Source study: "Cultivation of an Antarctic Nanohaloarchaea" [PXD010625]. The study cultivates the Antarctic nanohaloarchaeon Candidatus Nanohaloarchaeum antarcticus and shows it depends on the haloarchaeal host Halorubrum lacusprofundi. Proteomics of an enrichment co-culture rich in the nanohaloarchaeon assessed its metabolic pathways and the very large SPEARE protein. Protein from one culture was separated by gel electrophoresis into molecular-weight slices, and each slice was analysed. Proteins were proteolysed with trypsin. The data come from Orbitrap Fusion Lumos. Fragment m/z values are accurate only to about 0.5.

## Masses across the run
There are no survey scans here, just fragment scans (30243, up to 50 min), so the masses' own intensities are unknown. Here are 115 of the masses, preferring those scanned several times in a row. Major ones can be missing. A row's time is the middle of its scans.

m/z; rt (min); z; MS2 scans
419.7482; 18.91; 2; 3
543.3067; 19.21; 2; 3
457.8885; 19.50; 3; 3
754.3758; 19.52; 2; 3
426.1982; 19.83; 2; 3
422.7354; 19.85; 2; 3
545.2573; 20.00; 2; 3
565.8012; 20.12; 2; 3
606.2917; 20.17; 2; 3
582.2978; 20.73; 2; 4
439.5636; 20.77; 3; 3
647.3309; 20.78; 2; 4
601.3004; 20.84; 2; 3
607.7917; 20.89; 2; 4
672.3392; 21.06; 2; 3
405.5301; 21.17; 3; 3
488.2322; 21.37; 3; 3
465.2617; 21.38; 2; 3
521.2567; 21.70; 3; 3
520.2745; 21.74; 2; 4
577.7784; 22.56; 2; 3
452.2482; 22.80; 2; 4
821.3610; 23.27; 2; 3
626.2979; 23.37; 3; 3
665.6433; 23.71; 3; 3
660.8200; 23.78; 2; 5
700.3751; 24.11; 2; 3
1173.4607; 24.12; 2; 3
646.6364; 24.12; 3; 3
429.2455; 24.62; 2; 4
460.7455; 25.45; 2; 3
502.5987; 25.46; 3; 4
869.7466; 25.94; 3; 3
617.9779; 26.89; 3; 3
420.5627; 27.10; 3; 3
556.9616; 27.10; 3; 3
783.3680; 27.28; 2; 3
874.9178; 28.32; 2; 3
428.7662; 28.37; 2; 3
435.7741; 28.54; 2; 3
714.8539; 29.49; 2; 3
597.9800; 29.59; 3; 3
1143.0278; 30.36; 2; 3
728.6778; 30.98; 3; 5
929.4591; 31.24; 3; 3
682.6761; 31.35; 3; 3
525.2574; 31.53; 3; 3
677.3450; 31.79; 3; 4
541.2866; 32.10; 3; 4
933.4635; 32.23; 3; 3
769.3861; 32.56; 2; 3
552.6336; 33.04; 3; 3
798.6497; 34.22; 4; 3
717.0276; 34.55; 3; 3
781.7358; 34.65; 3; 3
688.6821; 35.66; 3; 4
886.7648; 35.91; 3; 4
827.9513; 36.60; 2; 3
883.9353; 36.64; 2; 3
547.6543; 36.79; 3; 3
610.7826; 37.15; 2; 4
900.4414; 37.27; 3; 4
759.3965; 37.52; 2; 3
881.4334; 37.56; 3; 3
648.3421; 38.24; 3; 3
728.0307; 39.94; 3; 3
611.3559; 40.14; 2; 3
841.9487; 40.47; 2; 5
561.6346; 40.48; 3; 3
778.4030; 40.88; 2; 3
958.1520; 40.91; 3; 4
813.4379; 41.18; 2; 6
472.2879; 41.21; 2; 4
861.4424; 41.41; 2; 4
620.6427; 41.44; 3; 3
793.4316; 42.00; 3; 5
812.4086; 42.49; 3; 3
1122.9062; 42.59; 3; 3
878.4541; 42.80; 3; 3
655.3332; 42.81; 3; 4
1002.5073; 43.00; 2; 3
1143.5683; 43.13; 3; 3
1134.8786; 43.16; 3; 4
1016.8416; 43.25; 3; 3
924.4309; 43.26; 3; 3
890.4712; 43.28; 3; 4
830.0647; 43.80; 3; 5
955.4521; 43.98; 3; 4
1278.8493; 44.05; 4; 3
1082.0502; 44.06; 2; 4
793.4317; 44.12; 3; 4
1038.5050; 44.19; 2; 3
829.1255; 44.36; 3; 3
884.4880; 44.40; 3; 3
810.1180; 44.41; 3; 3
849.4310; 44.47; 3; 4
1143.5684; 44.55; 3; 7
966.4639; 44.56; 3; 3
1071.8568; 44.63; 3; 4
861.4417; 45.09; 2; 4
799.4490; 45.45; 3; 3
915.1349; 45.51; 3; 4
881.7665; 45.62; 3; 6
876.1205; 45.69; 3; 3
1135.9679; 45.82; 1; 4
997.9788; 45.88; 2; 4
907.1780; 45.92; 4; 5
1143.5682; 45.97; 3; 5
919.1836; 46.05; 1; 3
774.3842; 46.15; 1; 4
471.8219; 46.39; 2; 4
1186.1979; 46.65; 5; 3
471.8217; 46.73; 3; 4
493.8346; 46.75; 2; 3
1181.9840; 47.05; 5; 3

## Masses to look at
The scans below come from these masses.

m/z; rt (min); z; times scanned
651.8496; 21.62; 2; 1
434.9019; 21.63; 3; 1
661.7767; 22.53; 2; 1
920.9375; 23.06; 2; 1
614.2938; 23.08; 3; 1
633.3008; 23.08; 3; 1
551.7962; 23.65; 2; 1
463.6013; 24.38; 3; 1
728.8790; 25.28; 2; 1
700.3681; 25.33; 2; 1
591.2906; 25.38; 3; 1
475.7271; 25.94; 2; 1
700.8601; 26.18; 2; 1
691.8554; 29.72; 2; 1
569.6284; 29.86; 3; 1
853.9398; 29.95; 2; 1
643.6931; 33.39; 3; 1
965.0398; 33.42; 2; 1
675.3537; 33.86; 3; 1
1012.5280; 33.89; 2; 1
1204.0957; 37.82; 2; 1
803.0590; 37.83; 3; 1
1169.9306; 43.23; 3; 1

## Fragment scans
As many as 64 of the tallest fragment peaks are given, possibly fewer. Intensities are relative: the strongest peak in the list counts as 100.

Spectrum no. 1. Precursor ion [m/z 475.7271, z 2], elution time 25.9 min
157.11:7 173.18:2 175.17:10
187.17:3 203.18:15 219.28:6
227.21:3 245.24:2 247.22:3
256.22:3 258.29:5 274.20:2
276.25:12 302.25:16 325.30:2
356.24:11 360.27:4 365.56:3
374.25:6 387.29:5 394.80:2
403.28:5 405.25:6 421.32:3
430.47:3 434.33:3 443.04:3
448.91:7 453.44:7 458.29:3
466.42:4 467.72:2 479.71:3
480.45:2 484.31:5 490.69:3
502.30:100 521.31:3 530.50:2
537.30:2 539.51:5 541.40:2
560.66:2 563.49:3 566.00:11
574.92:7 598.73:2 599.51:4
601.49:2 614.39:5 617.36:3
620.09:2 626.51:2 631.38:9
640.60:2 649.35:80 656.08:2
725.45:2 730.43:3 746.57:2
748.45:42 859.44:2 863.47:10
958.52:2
Putative peptide: SDVFPEEK 99%
Interpreted peaks: 276.25 (y2), 405.25 (y3), 502.30 (y4), 649.35 (y5), 748.45 (y6), 863.47 (y7), 203.18 (b2), 302.25 (b3), 258.29 (y2-H2O), 387.29 (y3-H2O), 484.31 (y4-H2O), 631.38 (y5-H2O), 730.43 (y6-H2O), 175.17 (a2), 274.20 (a3)

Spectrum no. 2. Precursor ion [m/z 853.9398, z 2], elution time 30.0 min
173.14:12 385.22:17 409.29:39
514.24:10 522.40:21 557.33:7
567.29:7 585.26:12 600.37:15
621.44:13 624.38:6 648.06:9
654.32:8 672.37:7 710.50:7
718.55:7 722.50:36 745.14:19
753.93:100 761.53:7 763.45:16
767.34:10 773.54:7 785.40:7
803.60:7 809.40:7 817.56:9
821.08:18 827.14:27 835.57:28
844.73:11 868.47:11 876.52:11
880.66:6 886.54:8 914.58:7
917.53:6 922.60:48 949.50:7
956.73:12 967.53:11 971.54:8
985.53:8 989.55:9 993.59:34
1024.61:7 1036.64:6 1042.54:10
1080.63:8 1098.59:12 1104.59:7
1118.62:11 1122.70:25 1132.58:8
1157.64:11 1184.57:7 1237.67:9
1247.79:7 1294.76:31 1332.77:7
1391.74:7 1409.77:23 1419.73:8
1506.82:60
Putative peptide: TVPDGDEASLTVLPHR 99%
Interpreted peaks: 409.29 (y3), 522.40 (y4), 621.44 (y5), 722.50 (y6), 835.57 (y7), 922.60 (y8), 993.59 (y9), 1122.70 (y10), 1237.67 (y11), 1294.76 (y12), 648.06 (y12^2), 1409.77 (y13), 1506.82 (y14), 753.93 (y14^2), 803.60 (y15^2), 585.26 (b6), 785.40 (b8), 985.53 (b10), 817.56 (y7-H2O), 1104.59 (y10-H2O), 1391.74 (y13-H2O), 745.14 (y14-H2O^2), 567.29 (b6-H2O), 767.34 (b8-H2O), 967.53 (b10-H2O), 173.14 (a2), 385.22 (a4), 557.33 (a6), 1157.64 (a12)

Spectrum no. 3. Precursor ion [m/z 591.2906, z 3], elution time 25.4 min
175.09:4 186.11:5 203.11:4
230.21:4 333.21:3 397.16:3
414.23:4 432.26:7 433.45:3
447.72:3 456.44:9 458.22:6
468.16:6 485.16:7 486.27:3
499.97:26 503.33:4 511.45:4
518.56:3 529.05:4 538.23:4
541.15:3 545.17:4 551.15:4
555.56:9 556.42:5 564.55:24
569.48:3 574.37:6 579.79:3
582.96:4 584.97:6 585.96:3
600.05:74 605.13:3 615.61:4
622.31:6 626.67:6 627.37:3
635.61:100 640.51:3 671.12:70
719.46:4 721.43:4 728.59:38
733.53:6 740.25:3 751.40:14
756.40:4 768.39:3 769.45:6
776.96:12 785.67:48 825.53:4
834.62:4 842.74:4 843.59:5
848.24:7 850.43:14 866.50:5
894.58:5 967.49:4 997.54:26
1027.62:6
Putative peptide: SDNDAAAESPLSPSVRR 99%
Interpreted peaks: 456.44 (y8^2), 499.97 (y9^2), 564.55 (y10^2), 600.05 (y11^2), 635.61 (y12^2), 671.12 (y13^2), 728.59 (y14^2), 785.67 (y15^2), 203.11 (b2), 432.26 (b4), 555.56 (y10-H2O^2), 485.16 (b5-H2O)

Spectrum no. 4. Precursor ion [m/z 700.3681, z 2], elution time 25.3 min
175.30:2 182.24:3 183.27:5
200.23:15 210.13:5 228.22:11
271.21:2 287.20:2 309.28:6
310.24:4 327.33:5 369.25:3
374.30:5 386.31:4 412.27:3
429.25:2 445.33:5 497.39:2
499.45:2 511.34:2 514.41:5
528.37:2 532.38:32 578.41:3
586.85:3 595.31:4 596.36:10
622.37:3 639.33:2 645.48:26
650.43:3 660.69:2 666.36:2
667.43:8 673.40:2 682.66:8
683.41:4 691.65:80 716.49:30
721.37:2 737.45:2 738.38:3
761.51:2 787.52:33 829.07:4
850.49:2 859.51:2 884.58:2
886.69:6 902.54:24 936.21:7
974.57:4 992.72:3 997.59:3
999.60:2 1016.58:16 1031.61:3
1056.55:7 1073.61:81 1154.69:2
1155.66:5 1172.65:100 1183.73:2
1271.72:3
Putative peptide: QVVGNDAAISAGAAR 99%
Interpreted peaks: 175.30 (y1), 374.30 (y4), 445.33 (y5), 532.38 (y6), 645.48 (y7), 716.49 (y8), 787.52 (y9), 902.54 (y10), 1016.58 (y11), 1073.61 (y12), 1172.65 (y13), 586.85 (y13^2), 1271.72 (y14), 228.22 (b2), 327.33 (b3), 514.41 (y6-H2O), 884.58 (y10-H2O), 999.60 (y11-NH3), 1056.55 (y12-NH3), 1155.66 (y13-NH3), 210.13 (b2-H2O), 309.28 (b3-H2O), 595.31 (b6-H2O), 596.36 (b6-NH3), 666.36 (b7-H2O), 667.43 (b7-NH3), 737.45 (b8-H2O), 738.38 (b8-NH3), 850.49 (b9-H2O), 200.23 (a2), 691.65 (precursor-H2O^2)

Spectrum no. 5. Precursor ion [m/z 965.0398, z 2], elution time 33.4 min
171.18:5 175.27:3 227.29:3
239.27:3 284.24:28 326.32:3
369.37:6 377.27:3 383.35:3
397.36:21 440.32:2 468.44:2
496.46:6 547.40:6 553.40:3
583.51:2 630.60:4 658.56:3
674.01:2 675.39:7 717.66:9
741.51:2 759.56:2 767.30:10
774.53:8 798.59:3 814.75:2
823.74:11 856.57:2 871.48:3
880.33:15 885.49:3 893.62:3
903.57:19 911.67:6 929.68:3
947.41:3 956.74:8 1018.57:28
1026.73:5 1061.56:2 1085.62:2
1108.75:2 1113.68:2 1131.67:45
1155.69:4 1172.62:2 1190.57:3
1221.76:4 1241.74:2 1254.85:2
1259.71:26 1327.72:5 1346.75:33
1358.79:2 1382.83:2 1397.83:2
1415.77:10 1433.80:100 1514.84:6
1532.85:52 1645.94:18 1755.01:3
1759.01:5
Putative peptide: AVLLVSSKLDEVQGLSDR 99%
Interpreted peaks: 175.27 (y1), 377.27 (y3), 547.40 (y5), 675.39 (y6), 774.53 (y7), 903.57 (y8), 1018.57 (y9), 1131.67 (y10), 1259.71 (y11), 630.60 (y11^2), 1346.75 (y12), 674.01 (y12^2), 1433.80 (y13), 717.66 (y13^2), 1532.85 (y14), 767.30 (y14^2), 1645.94 (y15), 823.74 (y15^2), 1759.01 (y16), 880.33 (y16^2), 929.68 (y17^2), 171.18 (b2), 284.24 (b3), 397.36 (b4), 496.46 (b5), 583.51 (b6), 798.59 (b8), 911.67 (b9), 1026.73 (b10), 1155.69 (b11), 1254.85 (b12), 1382.83 (b13), 1755.01 (b17), 885.49 (y8-H2O), 1113.68 (y10-H2O), 1241.74 (y11-H2O), 1415.77 (y13-H2O), 1514.84 (y14-H2O), 893.62 (b9-H2O), 369.37 (a4), 468.44 (a5)

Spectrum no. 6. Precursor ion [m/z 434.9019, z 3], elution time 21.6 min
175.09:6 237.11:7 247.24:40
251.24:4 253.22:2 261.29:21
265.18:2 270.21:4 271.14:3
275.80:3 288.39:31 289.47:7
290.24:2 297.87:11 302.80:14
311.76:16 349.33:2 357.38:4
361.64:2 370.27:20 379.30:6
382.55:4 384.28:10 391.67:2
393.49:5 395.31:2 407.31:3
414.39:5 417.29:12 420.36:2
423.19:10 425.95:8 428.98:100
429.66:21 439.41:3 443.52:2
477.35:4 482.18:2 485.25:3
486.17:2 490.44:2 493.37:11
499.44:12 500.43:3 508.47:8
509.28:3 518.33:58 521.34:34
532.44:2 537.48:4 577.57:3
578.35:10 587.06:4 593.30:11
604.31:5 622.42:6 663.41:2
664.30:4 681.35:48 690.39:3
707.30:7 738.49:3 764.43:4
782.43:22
Putative peptide: IRGGHTYTEIR 99%
Interpreted peaks: 175.09 (y1), 288.39 (y2), 417.29 (y3), 518.33 (y4), 681.35 (y5), 782.43 (y6), 384.28 (b4), 521.34 (b5), 261.29 (b5^2), 622.42 (b6), 311.76 (b6^2), 302.80 (b6-H2O^2), 499.44 (b9-H2O^2), 493.37 (a5), 428.98 (precursor-H2O^3)

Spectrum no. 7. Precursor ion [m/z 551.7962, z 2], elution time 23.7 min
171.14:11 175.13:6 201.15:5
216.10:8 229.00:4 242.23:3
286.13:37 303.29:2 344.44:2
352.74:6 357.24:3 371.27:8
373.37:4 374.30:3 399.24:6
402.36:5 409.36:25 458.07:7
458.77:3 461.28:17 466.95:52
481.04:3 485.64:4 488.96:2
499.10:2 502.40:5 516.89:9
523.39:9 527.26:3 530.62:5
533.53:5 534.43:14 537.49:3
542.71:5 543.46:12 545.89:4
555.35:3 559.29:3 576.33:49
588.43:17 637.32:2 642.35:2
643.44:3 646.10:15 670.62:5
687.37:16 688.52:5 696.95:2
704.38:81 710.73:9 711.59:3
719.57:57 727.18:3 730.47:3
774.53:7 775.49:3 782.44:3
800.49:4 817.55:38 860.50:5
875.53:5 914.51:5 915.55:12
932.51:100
Putative peptide: GIDLQDSAKR 99%
Interpreted peaks: 175.13 (y1), 303.29 (y2), 374.30 (y3), 461.28 (y4), 576.33 (y5), 704.38 (y6), 352.74 (y6^2), 817.55 (y7), 409.36 (y7^2), 932.51 (y8), 466.95 (y8^2), 523.39 (y9^2), 171.14 (b2), 286.13 (b3), 399.24 (b4), 527.26 (b5), 642.35 (b6), 357.24 (y3-NH3), 559.29 (y5-NH3), 687.37 (y6-NH3), 914.51 (y8-H2O), 915.55 (y8-NH3), 782.44 (b8-H2O), 371.27 (a4), 688.52 (y6-NH3+i)

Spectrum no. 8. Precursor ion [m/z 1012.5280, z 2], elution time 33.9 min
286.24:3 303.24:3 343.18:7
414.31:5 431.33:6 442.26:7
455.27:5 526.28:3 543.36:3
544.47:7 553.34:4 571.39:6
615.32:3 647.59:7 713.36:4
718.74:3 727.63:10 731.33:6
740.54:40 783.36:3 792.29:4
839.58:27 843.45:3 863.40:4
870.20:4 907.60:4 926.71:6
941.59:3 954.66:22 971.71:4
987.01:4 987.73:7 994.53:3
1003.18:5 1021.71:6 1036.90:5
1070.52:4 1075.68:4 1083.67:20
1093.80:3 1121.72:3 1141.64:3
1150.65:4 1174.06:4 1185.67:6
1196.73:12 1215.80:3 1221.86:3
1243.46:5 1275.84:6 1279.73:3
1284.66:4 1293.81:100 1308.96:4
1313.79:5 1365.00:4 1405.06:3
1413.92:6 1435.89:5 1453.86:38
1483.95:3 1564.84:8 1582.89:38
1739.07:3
Putative peptide: GDLGVEC(+57.02)PLEDVPVIQKR 99%
Interpreted peaks: 303.24 (y2), 431.33 (y3), 544.47 (y4), 740.54 (y6), 839.58 (y7), 954.66 (y8), 1083.67 (y9), 1196.73 (y10), 1293.81 (y11), 647.59 (y11^2), 1453.86 (y12), 727.63 (y12^2), 1582.89 (y13), 1739.07 (y15), 870.20 (y15^2), 926.71 (y16^2), 343.18 (b4), 442.26 (b5), 571.39 (b6), 731.33 (b7), 941.59 (b9), 1070.52 (b10), 1185.67 (b11), 1284.66 (b12), 1275.84 (y11-H2O), 1435.89 (y12-H2O), 1564.84 (y13-H2O), 553.34 (b6-H2O), 713.36 (b7-H2O), 543.36 (a6)

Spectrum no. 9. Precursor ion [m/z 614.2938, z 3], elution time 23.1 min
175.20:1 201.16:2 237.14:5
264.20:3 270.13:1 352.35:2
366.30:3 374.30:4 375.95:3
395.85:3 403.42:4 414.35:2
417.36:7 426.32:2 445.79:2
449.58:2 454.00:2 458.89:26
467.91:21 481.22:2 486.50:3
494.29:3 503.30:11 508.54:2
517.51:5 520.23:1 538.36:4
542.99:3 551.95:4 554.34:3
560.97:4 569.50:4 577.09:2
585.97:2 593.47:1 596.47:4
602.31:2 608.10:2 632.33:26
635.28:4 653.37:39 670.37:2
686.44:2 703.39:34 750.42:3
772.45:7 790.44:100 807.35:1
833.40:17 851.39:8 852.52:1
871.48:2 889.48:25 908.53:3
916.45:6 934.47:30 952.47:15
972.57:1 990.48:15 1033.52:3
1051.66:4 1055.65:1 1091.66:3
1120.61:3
Putative peptide: VHETADPTTVSAEEQAR 99%
Interpreted peaks: 175.20 (y1), 374.30 (y3), 503.30 (y4), 632.33 (y5), 703.39 (y6), 790.44 (y7), 395.85 (y7^2), 889.48 (y8), 990.48 (y9), 1091.66 (y10), 237.14 (b2), 366.30 (b3), 538.36 (b5), 653.37 (b6), 750.42 (b7), 851.39 (b8), 426.32 (b8^2), 952.47 (b9), 1051.66 (b10), 772.45 (y7-H2O), 635.28 (b6-H2O), 833.40 (b8-H2O), 417.36 (b8-H2O^2), 934.47 (b9-H2O), 467.91 (b9-H2O^2), 1033.52 (b10-H2O), 1120.61 (b11-H2O), 596.47 (b12-H2O^2), 852.52 (b8+i)

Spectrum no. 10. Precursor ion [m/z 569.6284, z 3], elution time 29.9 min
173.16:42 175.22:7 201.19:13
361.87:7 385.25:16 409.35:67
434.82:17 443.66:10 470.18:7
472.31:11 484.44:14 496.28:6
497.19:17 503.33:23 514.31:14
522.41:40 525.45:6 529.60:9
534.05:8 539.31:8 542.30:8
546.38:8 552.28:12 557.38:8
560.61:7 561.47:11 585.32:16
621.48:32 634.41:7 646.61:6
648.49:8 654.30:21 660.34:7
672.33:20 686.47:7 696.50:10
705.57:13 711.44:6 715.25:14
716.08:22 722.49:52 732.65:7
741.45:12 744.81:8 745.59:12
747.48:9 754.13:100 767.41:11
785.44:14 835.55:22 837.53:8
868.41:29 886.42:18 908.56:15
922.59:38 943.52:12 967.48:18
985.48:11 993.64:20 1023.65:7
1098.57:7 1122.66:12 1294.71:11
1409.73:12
The same neutral mass as scan 2, in a different charge state and at about the same time. Shared peaks include scan 2's y6, y7, y8, y9, y10, y12, y13 and y14^2.
Putative peptide: TVPDGDEASLTVLPHR 99%
Interpreted peaks: 175.22 (y1), 409.35 (y3), 522.41 (y4), 621.48 (y5), 722.49 (y6), 361.87 (y6^2), 835.55 (y7), 922.59 (y8), 993.64 (y9), 1122.66 (y10), 1294.71 (y12), 1409.73 (y13), 705.57 (y13^2), 754.13 (y14^2), 503.33 (y14^3), 201.19 (b2), 470.18 (b5), 585.32 (b6), 785.44 (b8), 985.48 (b10), 967.48 (b10-H2O), 484.44 (b10-H2O^2), 173.16 (a2), 385.25 (a4), 557.38 (a6), 497.19 (y9^2 or y14-H2O^3)

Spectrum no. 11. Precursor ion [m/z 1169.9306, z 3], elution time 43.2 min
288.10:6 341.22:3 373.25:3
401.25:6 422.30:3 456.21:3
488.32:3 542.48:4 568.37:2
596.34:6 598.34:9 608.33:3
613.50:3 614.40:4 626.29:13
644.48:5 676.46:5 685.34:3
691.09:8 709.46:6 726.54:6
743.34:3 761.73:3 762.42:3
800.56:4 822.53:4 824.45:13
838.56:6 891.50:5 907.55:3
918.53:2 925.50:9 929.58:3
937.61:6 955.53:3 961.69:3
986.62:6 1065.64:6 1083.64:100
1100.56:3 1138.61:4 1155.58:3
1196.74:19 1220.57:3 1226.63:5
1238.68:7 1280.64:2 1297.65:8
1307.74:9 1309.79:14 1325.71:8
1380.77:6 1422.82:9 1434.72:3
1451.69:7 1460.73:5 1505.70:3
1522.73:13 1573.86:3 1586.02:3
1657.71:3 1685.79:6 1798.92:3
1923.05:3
Putative peptide: DDGLPGAPVTSEVSPDNEAAYLLIPGEGVGVIDLK 99%
Interpreted peaks: 488.32 (y4), 644.48 (y6), 800.56 (y8), 929.58 (y9), 986.62 (y10), 1083.64 (y11), 542.48 (y11^2), 1196.74 (y12), 1309.79 (y13), 1422.82 (y14), 1586.02 (y15), 288.10 (b3), 401.25 (b4), 626.29 (b7), 822.53 (b9), 1238.68 (b13), 1325.71 (b14), 1923.05 (b20), 726.54 (y7-NH3), 1065.64 (y11-H2O), 608.33 (b7-H2O), 1220.57 (b13-H2O), 1307.74 (b14-H2O), 373.25 (a4), 598.34 (a7), 1297.65 (a14)

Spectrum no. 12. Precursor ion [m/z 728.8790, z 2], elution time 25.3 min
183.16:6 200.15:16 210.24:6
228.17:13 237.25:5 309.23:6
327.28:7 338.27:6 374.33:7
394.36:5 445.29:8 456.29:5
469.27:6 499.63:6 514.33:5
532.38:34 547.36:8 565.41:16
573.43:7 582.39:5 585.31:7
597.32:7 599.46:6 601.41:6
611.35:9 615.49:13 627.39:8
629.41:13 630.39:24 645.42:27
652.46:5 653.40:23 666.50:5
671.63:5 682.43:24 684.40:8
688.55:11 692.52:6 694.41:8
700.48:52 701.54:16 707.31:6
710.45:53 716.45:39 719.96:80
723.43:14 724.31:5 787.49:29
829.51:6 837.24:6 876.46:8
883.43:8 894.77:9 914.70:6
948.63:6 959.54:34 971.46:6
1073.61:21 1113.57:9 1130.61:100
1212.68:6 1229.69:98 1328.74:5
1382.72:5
Against scan 4, this peptide measures about 57.02 Da heavier. Shared peaks include scan 4's b2, b3, y4, y5, y6, y7, y8 and y9. Shifted by that mass, divided by the ion's charge: scan 4's y10 to 959.54, y11 to 1073.61, y12 to 1130.61, y13 to 1229.69, y13^2 to 615.49.
Putative peptide: QVVGND(+57.02)AAISAGAAR 90%
Interpreted peaks: 374.33 (y4), 445.29 (y5), 532.38 (y6), 645.42 (y7), 716.45 (y8), 787.49 (y9), 394.36 (y9^2), 959.54 (y10), 1073.61 (y11), 1130.61 (y12), 1229.69 (y13), 615.49 (y13^2), 1328.74 (y14), 228.17 (b2), 327.28 (b3), 514.33 (y6-H2O), 627.39 (y7-H2O), 1113.57 (y12-NH3), 1212.68 (y13-NH3), 210.24 (b2-H2O), 309.23 (b3-H2O), 652.46 (b6-H2O), 653.40 (b6-NH3), 723.43 (b7-H2O), 200.15 (a2), 719.96 (precursor-H2O^2)

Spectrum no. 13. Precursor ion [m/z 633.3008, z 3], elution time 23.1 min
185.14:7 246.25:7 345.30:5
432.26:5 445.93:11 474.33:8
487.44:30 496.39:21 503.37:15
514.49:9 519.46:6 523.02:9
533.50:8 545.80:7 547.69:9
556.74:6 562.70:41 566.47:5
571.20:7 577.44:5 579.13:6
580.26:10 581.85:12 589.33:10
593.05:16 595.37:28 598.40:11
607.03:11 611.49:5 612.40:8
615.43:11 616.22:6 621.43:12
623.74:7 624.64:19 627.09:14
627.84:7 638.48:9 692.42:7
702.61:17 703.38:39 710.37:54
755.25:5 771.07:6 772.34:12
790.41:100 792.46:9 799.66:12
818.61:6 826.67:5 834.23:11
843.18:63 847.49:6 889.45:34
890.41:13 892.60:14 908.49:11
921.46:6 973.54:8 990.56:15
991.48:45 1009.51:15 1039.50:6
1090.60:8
Putative peptide: (+57.02)-VHETADPTTVSAEEQAR 35%; VH(+57.02)ETADPTTVSAEEQAR 25%; VHE(+57.02)TADPTTVSAEEQAR 10%; anything else 30%
Interpreted peaks (top candidate): 246.25 (y2), 503.37 (y4), 703.38 (y6), 790.41 (y7), 889.45 (y8), 990.56 (y9), 595.37 (b5), 710.37 (b6), 908.49 (b8), 1009.51 (b9), 598.40 (b11^2), 772.34 (y7-H2O), 973.54 (y9-NH3), 692.42 (b6-H2O), 991.48 (b9-H2O), 1090.60 (b10-H2O), 589.33 (b11-H2O^2), 890.41 (y8+i)

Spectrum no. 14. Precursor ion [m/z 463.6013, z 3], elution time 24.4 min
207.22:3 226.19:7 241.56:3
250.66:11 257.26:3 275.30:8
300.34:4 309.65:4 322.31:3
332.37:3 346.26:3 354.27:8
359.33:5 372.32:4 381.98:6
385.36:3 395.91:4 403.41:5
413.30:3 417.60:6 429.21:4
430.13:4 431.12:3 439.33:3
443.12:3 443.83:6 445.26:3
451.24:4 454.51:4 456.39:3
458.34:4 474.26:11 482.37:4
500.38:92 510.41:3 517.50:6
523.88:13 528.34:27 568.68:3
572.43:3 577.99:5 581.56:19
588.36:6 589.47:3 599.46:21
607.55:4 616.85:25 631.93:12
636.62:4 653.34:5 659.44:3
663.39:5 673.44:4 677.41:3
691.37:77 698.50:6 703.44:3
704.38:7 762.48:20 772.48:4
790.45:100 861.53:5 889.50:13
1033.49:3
Putative peptide: ERLEYVVPQKK 99%
Interpreted peaks: 275.30 (y2), 403.41 (y3), 500.38 (y4), 250.66 (y4^2), 599.46 (y5), 300.34 (y5^2), 698.50 (y6), 861.53 (y7), 528.34 (b4), 691.37 (b5), 346.26 (b5^2), 790.45 (b6), 395.91 (b6^2), 889.50 (b7), 445.26 (b7^2), 257.26 (y2-H2O), 482.37 (y4-H2O), 772.48 (b6-H2O), 762.48 (a6)

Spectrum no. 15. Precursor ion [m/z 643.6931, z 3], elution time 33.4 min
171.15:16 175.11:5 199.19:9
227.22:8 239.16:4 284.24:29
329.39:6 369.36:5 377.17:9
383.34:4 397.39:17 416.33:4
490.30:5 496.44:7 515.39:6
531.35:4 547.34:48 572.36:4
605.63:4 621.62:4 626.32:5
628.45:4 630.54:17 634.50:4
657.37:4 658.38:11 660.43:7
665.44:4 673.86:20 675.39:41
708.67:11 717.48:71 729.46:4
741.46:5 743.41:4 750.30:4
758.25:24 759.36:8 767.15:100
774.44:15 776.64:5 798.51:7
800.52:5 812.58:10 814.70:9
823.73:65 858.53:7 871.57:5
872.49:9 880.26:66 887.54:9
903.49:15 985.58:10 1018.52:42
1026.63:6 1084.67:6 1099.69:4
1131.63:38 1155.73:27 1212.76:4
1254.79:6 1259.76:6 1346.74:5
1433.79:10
The same neutral mass as scan 5, in a different charge state and at about the same time. The peaks in common include that scan's y11^2, y12, y12^2, y13, y13^2, y14^2, y15^2 and y16^2.
Putative peptide: AVLLVSSKLDEVQGLSDR 99%
Interpreted peaks: 175.11 (y1), 377.17 (y3), 490.30 (y4), 547.34 (y5), 675.39 (y6), 774.44 (y7), 903.49 (y8), 1018.52 (y9), 1131.63 (y10), 1259.76 (y11), 630.54 (y11^2), 1346.74 (y12), 673.86 (y12^2), 1433.79 (y13), 717.48 (y13^2), 767.15 (y14^2), 823.73 (y15^2), 880.26 (y16^2), 171.15 (b2), 284.24 (b3), 397.39 (b4), 199.19 (b4^2), 496.44 (b5), 798.51 (b8), 1026.63 (b10), 1155.73 (b11), 1254.79 (b12), 657.37 (y6-H2O), 658.38 (y6-NH3), 814.70 (y15-H2O^2), 369.36 (a4)

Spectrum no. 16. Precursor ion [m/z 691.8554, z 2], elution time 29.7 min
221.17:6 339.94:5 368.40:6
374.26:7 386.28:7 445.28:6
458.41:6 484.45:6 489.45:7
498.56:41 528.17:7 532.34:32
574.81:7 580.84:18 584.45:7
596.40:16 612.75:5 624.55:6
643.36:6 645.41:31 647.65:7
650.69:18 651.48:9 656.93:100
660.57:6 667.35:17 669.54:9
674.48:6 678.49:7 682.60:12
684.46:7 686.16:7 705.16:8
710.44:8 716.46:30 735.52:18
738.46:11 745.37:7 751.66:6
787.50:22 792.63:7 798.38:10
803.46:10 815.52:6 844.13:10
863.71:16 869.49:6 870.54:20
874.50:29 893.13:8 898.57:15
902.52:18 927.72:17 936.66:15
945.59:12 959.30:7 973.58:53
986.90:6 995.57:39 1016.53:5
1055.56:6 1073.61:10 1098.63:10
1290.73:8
Relative to scan 4, the neutral mass is about 17.03 Da lighter. Shared peaks include that scan's y5, y6, y7, y8, y9, y10, y11 and y12.
Putative peptide: (-17.03)-QVVGNDAAISAGAAR 99%
Interpreted peaks: 374.26 (y4), 445.28 (y5), 532.34 (y6), 645.41 (y7), 716.46 (y8), 787.50 (y9), 902.52 (y10), 1016.53 (y11), 1073.61 (y12), 596.40 (b6), 667.35 (b7), 738.46 (b8), 1055.56 (y12-H2O), 710.44 (a8)

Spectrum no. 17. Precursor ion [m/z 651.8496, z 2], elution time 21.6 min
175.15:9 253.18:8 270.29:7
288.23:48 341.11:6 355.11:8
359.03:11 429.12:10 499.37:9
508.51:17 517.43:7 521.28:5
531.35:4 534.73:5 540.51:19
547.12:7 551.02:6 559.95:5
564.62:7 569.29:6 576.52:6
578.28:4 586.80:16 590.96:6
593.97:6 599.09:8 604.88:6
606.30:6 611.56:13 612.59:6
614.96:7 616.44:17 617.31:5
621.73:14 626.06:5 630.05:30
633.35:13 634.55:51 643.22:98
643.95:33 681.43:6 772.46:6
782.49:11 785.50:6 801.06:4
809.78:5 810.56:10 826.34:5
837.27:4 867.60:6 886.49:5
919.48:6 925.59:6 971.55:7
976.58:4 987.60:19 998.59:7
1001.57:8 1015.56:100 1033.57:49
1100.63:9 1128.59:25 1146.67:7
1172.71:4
Same neutral mass as scan 6, at another charge and at about the same time. Recurring here: scan 6's b5, y1, y2, y5 and y6.
Putative peptide: IRGGHTYTEIR 99%
Interpreted peaks: 175.15 (y1), 288.23 (y2), 681.43 (y5), 782.49 (y6), 919.48 (y7), 976.58 (y8), 1033.57 (y9), 517.43 (y9^2), 521.28 (b5), 785.50 (b7), 886.49 (b8), 1015.56 (b9), 1128.59 (b10), 1172.71 (y10-NH3), 253.18 (b2-NH3), 998.59 (b9-NH3), 987.60 (a9), 1100.63 (a10), 508.51 (b9^2 or y9-H2O^2), 643.22 (precursor-H2O^2)

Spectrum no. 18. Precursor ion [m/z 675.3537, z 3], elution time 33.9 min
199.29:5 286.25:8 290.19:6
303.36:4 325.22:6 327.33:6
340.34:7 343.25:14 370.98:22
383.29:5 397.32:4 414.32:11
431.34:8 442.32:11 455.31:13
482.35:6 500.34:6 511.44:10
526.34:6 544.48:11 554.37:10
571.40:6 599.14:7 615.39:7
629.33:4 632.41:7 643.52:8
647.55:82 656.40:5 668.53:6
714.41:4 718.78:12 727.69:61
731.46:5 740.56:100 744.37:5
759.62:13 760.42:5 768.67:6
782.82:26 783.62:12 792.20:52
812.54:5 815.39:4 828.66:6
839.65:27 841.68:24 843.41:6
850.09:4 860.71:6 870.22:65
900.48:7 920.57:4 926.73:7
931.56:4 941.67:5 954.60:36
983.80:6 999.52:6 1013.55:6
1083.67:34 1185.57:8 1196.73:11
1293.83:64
The same neutral mass as scan 8, in a different charge state and at about the same time. Recurring here: scan 8's y8, y9, y10, y11, y11^2, y12^2, y15^2 and y16^2.
Putative peptide: GDLGVEC(+57.02)PLEDVPVIQKR 99%
Interpreted peaks: 303.36 (y2), 431.34 (y3), 544.48 (y4), 643.52 (y5), 740.56 (y6), 370.98 (y6^2), 839.65 (y7), 954.60 (y8), 1083.67 (y9), 1196.73 (y10), 599.14 (y10^2), 1293.83 (y11), 647.55 (y11^2), 727.69 (y12^2), 792.20 (y13^2), 841.68 (y14^2), 870.22 (y15^2), 926.73 (y16^2), 286.25 (b3), 343.25 (b4), 442.32 (b5), 571.40 (b6), 731.46 (b7), 1185.57 (b11), 325.22 (b4-H2O), 554.37 (b6-NH3), 414.32 (y3-NH3 or a5), 718.78 (y12-H2O^2 or y12-NH3^2)

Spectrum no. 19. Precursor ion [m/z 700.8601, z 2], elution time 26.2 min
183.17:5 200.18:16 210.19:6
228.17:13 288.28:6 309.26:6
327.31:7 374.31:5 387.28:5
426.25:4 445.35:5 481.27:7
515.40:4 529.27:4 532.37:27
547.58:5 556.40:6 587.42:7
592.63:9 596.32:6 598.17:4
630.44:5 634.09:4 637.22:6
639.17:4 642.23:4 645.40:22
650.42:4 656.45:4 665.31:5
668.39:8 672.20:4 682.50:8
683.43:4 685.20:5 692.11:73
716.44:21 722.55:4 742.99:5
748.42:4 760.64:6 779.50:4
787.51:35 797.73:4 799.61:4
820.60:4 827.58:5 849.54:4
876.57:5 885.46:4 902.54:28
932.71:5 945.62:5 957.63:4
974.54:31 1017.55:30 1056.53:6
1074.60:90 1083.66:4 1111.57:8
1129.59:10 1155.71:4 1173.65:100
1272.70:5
Compared with scan 4, the neutral mass is about 0.98 Da heavier. Shared peaks include scan 4's b3, y4, y5, y6, y7, y8, y9 and y10.
Putative peptide: QVVGN(+0.98)DAAISAGAAR 99%
Interpreted peaks: 374.31 (y4), 445.35 (y5), 532.37 (y6), 645.40 (y7), 716.44 (y8), 787.51 (y9), 902.54 (y10), 1017.55 (y11), 1074.60 (y12), 1173.65 (y13), 587.42 (y13^2), 1272.70 (y14), 228.17 (b2), 327.31 (b3), 515.40 (y6-NH3), 885.46 (y10-NH3), 210.19 (b2-H2O), 309.26 (b3-H2O), 481.27 (b5-H2O), 596.32 (b6-H2O), 668.39 (b7-NH3), 200.18 (a2), 692.11 (precursor-H2O^2)

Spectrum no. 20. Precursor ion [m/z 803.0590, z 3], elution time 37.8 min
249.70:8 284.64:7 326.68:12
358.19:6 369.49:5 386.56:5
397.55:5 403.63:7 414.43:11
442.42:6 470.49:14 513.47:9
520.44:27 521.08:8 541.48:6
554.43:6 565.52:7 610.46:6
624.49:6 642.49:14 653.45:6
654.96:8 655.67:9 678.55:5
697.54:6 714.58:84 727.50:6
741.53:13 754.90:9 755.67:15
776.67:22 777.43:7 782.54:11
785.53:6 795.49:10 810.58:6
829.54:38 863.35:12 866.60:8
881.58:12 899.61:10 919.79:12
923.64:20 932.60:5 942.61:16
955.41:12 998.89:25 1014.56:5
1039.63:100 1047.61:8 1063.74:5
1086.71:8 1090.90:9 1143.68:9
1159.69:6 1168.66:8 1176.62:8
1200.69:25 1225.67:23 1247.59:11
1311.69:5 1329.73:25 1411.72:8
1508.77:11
Putative peptide: AGGEVVEVSAPWGEPLDPVDVER 90%
Interpreted peaks: 714.58 (y6), 829.54 (y7), 942.61 (y8), 1039.63 (y9), 520.44 (y9^2), 1225.67 (y11), 1411.72 (y12), 1508.77 (y13), 754.90 (y13^2), 414.43 (b5), 513.47 (b6), 642.49 (b7), 741.53 (b8), 899.61 (b10), 1159.69 (y22-H2O^2), 624.49 (b7-H2O), 810.58 (b9-H2O), 881.58 (b10-H2O), 1168.66 (y10 or y22^2)

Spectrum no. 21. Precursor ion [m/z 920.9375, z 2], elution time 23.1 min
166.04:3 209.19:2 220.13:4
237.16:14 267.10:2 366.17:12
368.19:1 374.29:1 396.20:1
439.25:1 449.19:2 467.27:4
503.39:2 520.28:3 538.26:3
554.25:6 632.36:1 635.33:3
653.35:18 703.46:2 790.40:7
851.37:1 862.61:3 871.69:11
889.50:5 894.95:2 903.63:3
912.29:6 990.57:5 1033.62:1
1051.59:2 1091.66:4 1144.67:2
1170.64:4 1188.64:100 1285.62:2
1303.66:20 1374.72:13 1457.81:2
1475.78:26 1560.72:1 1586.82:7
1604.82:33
Same neutral mass as scan 9, in a different charge state and at about the same time. The peaks in common include scan 9's y3, y4, y5, y6, y7, y8, y9 and y10.
Putative peptide: VHETADPTTVSAEEQAR 99%
Interpreted peaks: 374.29 (y3), 503.39 (y4), 632.36 (y5), 703.46 (y6), 790.40 (y7), 889.50 (y8), 990.57 (y9), 1091.66 (y10), 1188.64 (y11), 1303.66 (y12), 1374.72 (y13), 1475.78 (y14), 1604.82 (y15), 871.69 (y16^2), 237.16 (b2), 366.17 (b3), 467.27 (b4), 538.26 (b5), 653.35 (b6), 851.37 (b8), 1051.59 (b10), 1170.64 (y11-H2O), 1285.62 (y12-H2O), 1457.81 (y14-H2O), 1586.82 (y15-H2O), 862.61 (y16-H2O^2), 220.13 (b2-NH3), 449.19 (b4-H2O), 520.28 (b5-H2O), 635.33 (b6-H2O), 1033.62 (b10-H2O), 209.19 (a2), 439.25 (a4)

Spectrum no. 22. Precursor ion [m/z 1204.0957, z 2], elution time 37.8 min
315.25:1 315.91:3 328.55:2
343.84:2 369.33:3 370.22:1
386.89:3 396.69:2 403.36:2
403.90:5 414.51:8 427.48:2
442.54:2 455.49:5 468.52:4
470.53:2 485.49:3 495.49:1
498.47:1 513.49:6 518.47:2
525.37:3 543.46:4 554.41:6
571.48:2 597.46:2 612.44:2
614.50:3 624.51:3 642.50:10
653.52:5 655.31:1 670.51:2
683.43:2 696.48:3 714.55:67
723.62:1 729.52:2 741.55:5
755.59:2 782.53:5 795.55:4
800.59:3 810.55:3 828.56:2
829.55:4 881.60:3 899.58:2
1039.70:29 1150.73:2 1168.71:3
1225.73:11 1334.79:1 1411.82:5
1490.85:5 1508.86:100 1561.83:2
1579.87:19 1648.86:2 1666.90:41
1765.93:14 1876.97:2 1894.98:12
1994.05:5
The same neutral mass as scan 20, in a different charge state and at about the same time. The peaks in common include that scan's b8, b10, y6, y7, y9, y11, y12 and y13.
Putative peptide: AGGEVVEVSAPWGEPLDPVDVER 99%
Interpreted peaks: 403.36 (y3), 518.47 (y4), 714.55 (y6), 829.55 (y7), 1039.70 (y9), 1168.71 (y10), 1225.73 (y11), 1411.82 (y12), 1508.86 (y13), 1579.87 (y14), 1666.90 (y15), 1765.93 (y16), 1894.98 (y17), 1994.05 (y18), 315.25 (b4), 414.51 (b5), 513.49 (b6), 642.50 (b7), 741.55 (b8), 828.56 (b9), 899.58 (b10), 696.48 (y6-H2O), 1150.73 (y10-H2O), 1490.85 (y13-H2O), 1876.97 (y17-H2O), 624.51 (b7-H2O), 810.55 (b9-H2O), 881.60 (b10-H2O), 485.49 (a6), 614.50 (a7), 800.59 (a9)

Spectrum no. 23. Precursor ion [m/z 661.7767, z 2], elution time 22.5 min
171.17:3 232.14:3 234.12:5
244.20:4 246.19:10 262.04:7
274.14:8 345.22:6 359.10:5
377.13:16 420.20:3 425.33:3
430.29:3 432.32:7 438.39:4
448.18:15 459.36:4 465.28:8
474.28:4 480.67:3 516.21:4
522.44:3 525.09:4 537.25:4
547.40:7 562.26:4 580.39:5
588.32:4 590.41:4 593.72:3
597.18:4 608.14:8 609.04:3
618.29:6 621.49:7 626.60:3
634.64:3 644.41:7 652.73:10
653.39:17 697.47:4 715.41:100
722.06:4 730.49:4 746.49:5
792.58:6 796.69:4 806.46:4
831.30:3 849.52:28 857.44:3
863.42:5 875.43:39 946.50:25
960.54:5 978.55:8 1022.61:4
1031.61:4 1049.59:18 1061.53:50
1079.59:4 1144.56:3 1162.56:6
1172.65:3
Putative peptide: C(+57.02)TDAC(+57.02)PADTVGR 99%
Interpreted peaks: 232.14 (y2), 432.32 (y4), 547.40 (y5), 618.29 (y6), 715.41 (y7), 875.43 (y8), 946.50 (y9), 1061.53 (y10), 1162.56 (y11), 262.04 (b2), 377.13 (b3), 448.18 (b4), 608.14 (b5), 697.47 (y7-H2O), 857.44 (y8-H2O), 1144.56 (y11-H2O), 244.20 (b2-H2O), 359.10 (b3-H2O), 234.12 (a2), 420.20 (a4), 652.73 (precursor-H2O^2), 609.04 (b5+i)

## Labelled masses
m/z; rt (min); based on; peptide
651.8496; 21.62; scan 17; IRGGHTYTEIR
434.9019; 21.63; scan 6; IRGGHTYTEIR
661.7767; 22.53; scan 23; C(+57.02)TDAC(+57.02)PADTVGR
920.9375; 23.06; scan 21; VHETADPTTVSAEEQAR
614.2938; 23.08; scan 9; VHETADPTTVSAEEQAR
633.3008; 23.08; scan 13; (+57.02)-VHETADPTTVSAEEQAR (only a guess)
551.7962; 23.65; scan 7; GIDLQDSAKR
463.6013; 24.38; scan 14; ERLEYVVPQKK
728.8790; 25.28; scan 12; QVVGND(+57.02)AAISAGAAR
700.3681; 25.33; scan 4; QVVGNDAAISAGAAR
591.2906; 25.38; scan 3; SDNDAAAESPLSPSVRR
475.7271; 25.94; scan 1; SDVFPEEK
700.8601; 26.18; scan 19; QVVGN(+0.98)DAAISAGAAR
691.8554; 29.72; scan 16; (-17.03)-QVVGNDAAISAGAAR
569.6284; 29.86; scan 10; TVPDGDEASLTVLPHR
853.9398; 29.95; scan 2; TVPDGDEASLTVLPHR
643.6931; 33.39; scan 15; AVLLVSSKLDEVQGLSDR
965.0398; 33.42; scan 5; AVLLVSSKLDEVQGLSDR
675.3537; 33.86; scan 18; GDLGVEC(+57.02)PLEDVPVIQKR
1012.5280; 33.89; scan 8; GDLGVEC(+57.02)PLEDVPVIQKR
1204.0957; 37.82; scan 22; AGGEVVEVSAPWGEPLDPVDVER
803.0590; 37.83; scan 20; AGGEVVEVSAPWGEPLDPVDVER
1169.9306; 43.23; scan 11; DDGLPGAPVTSEVSPDNEAAYLLIPGEGVGVIDLK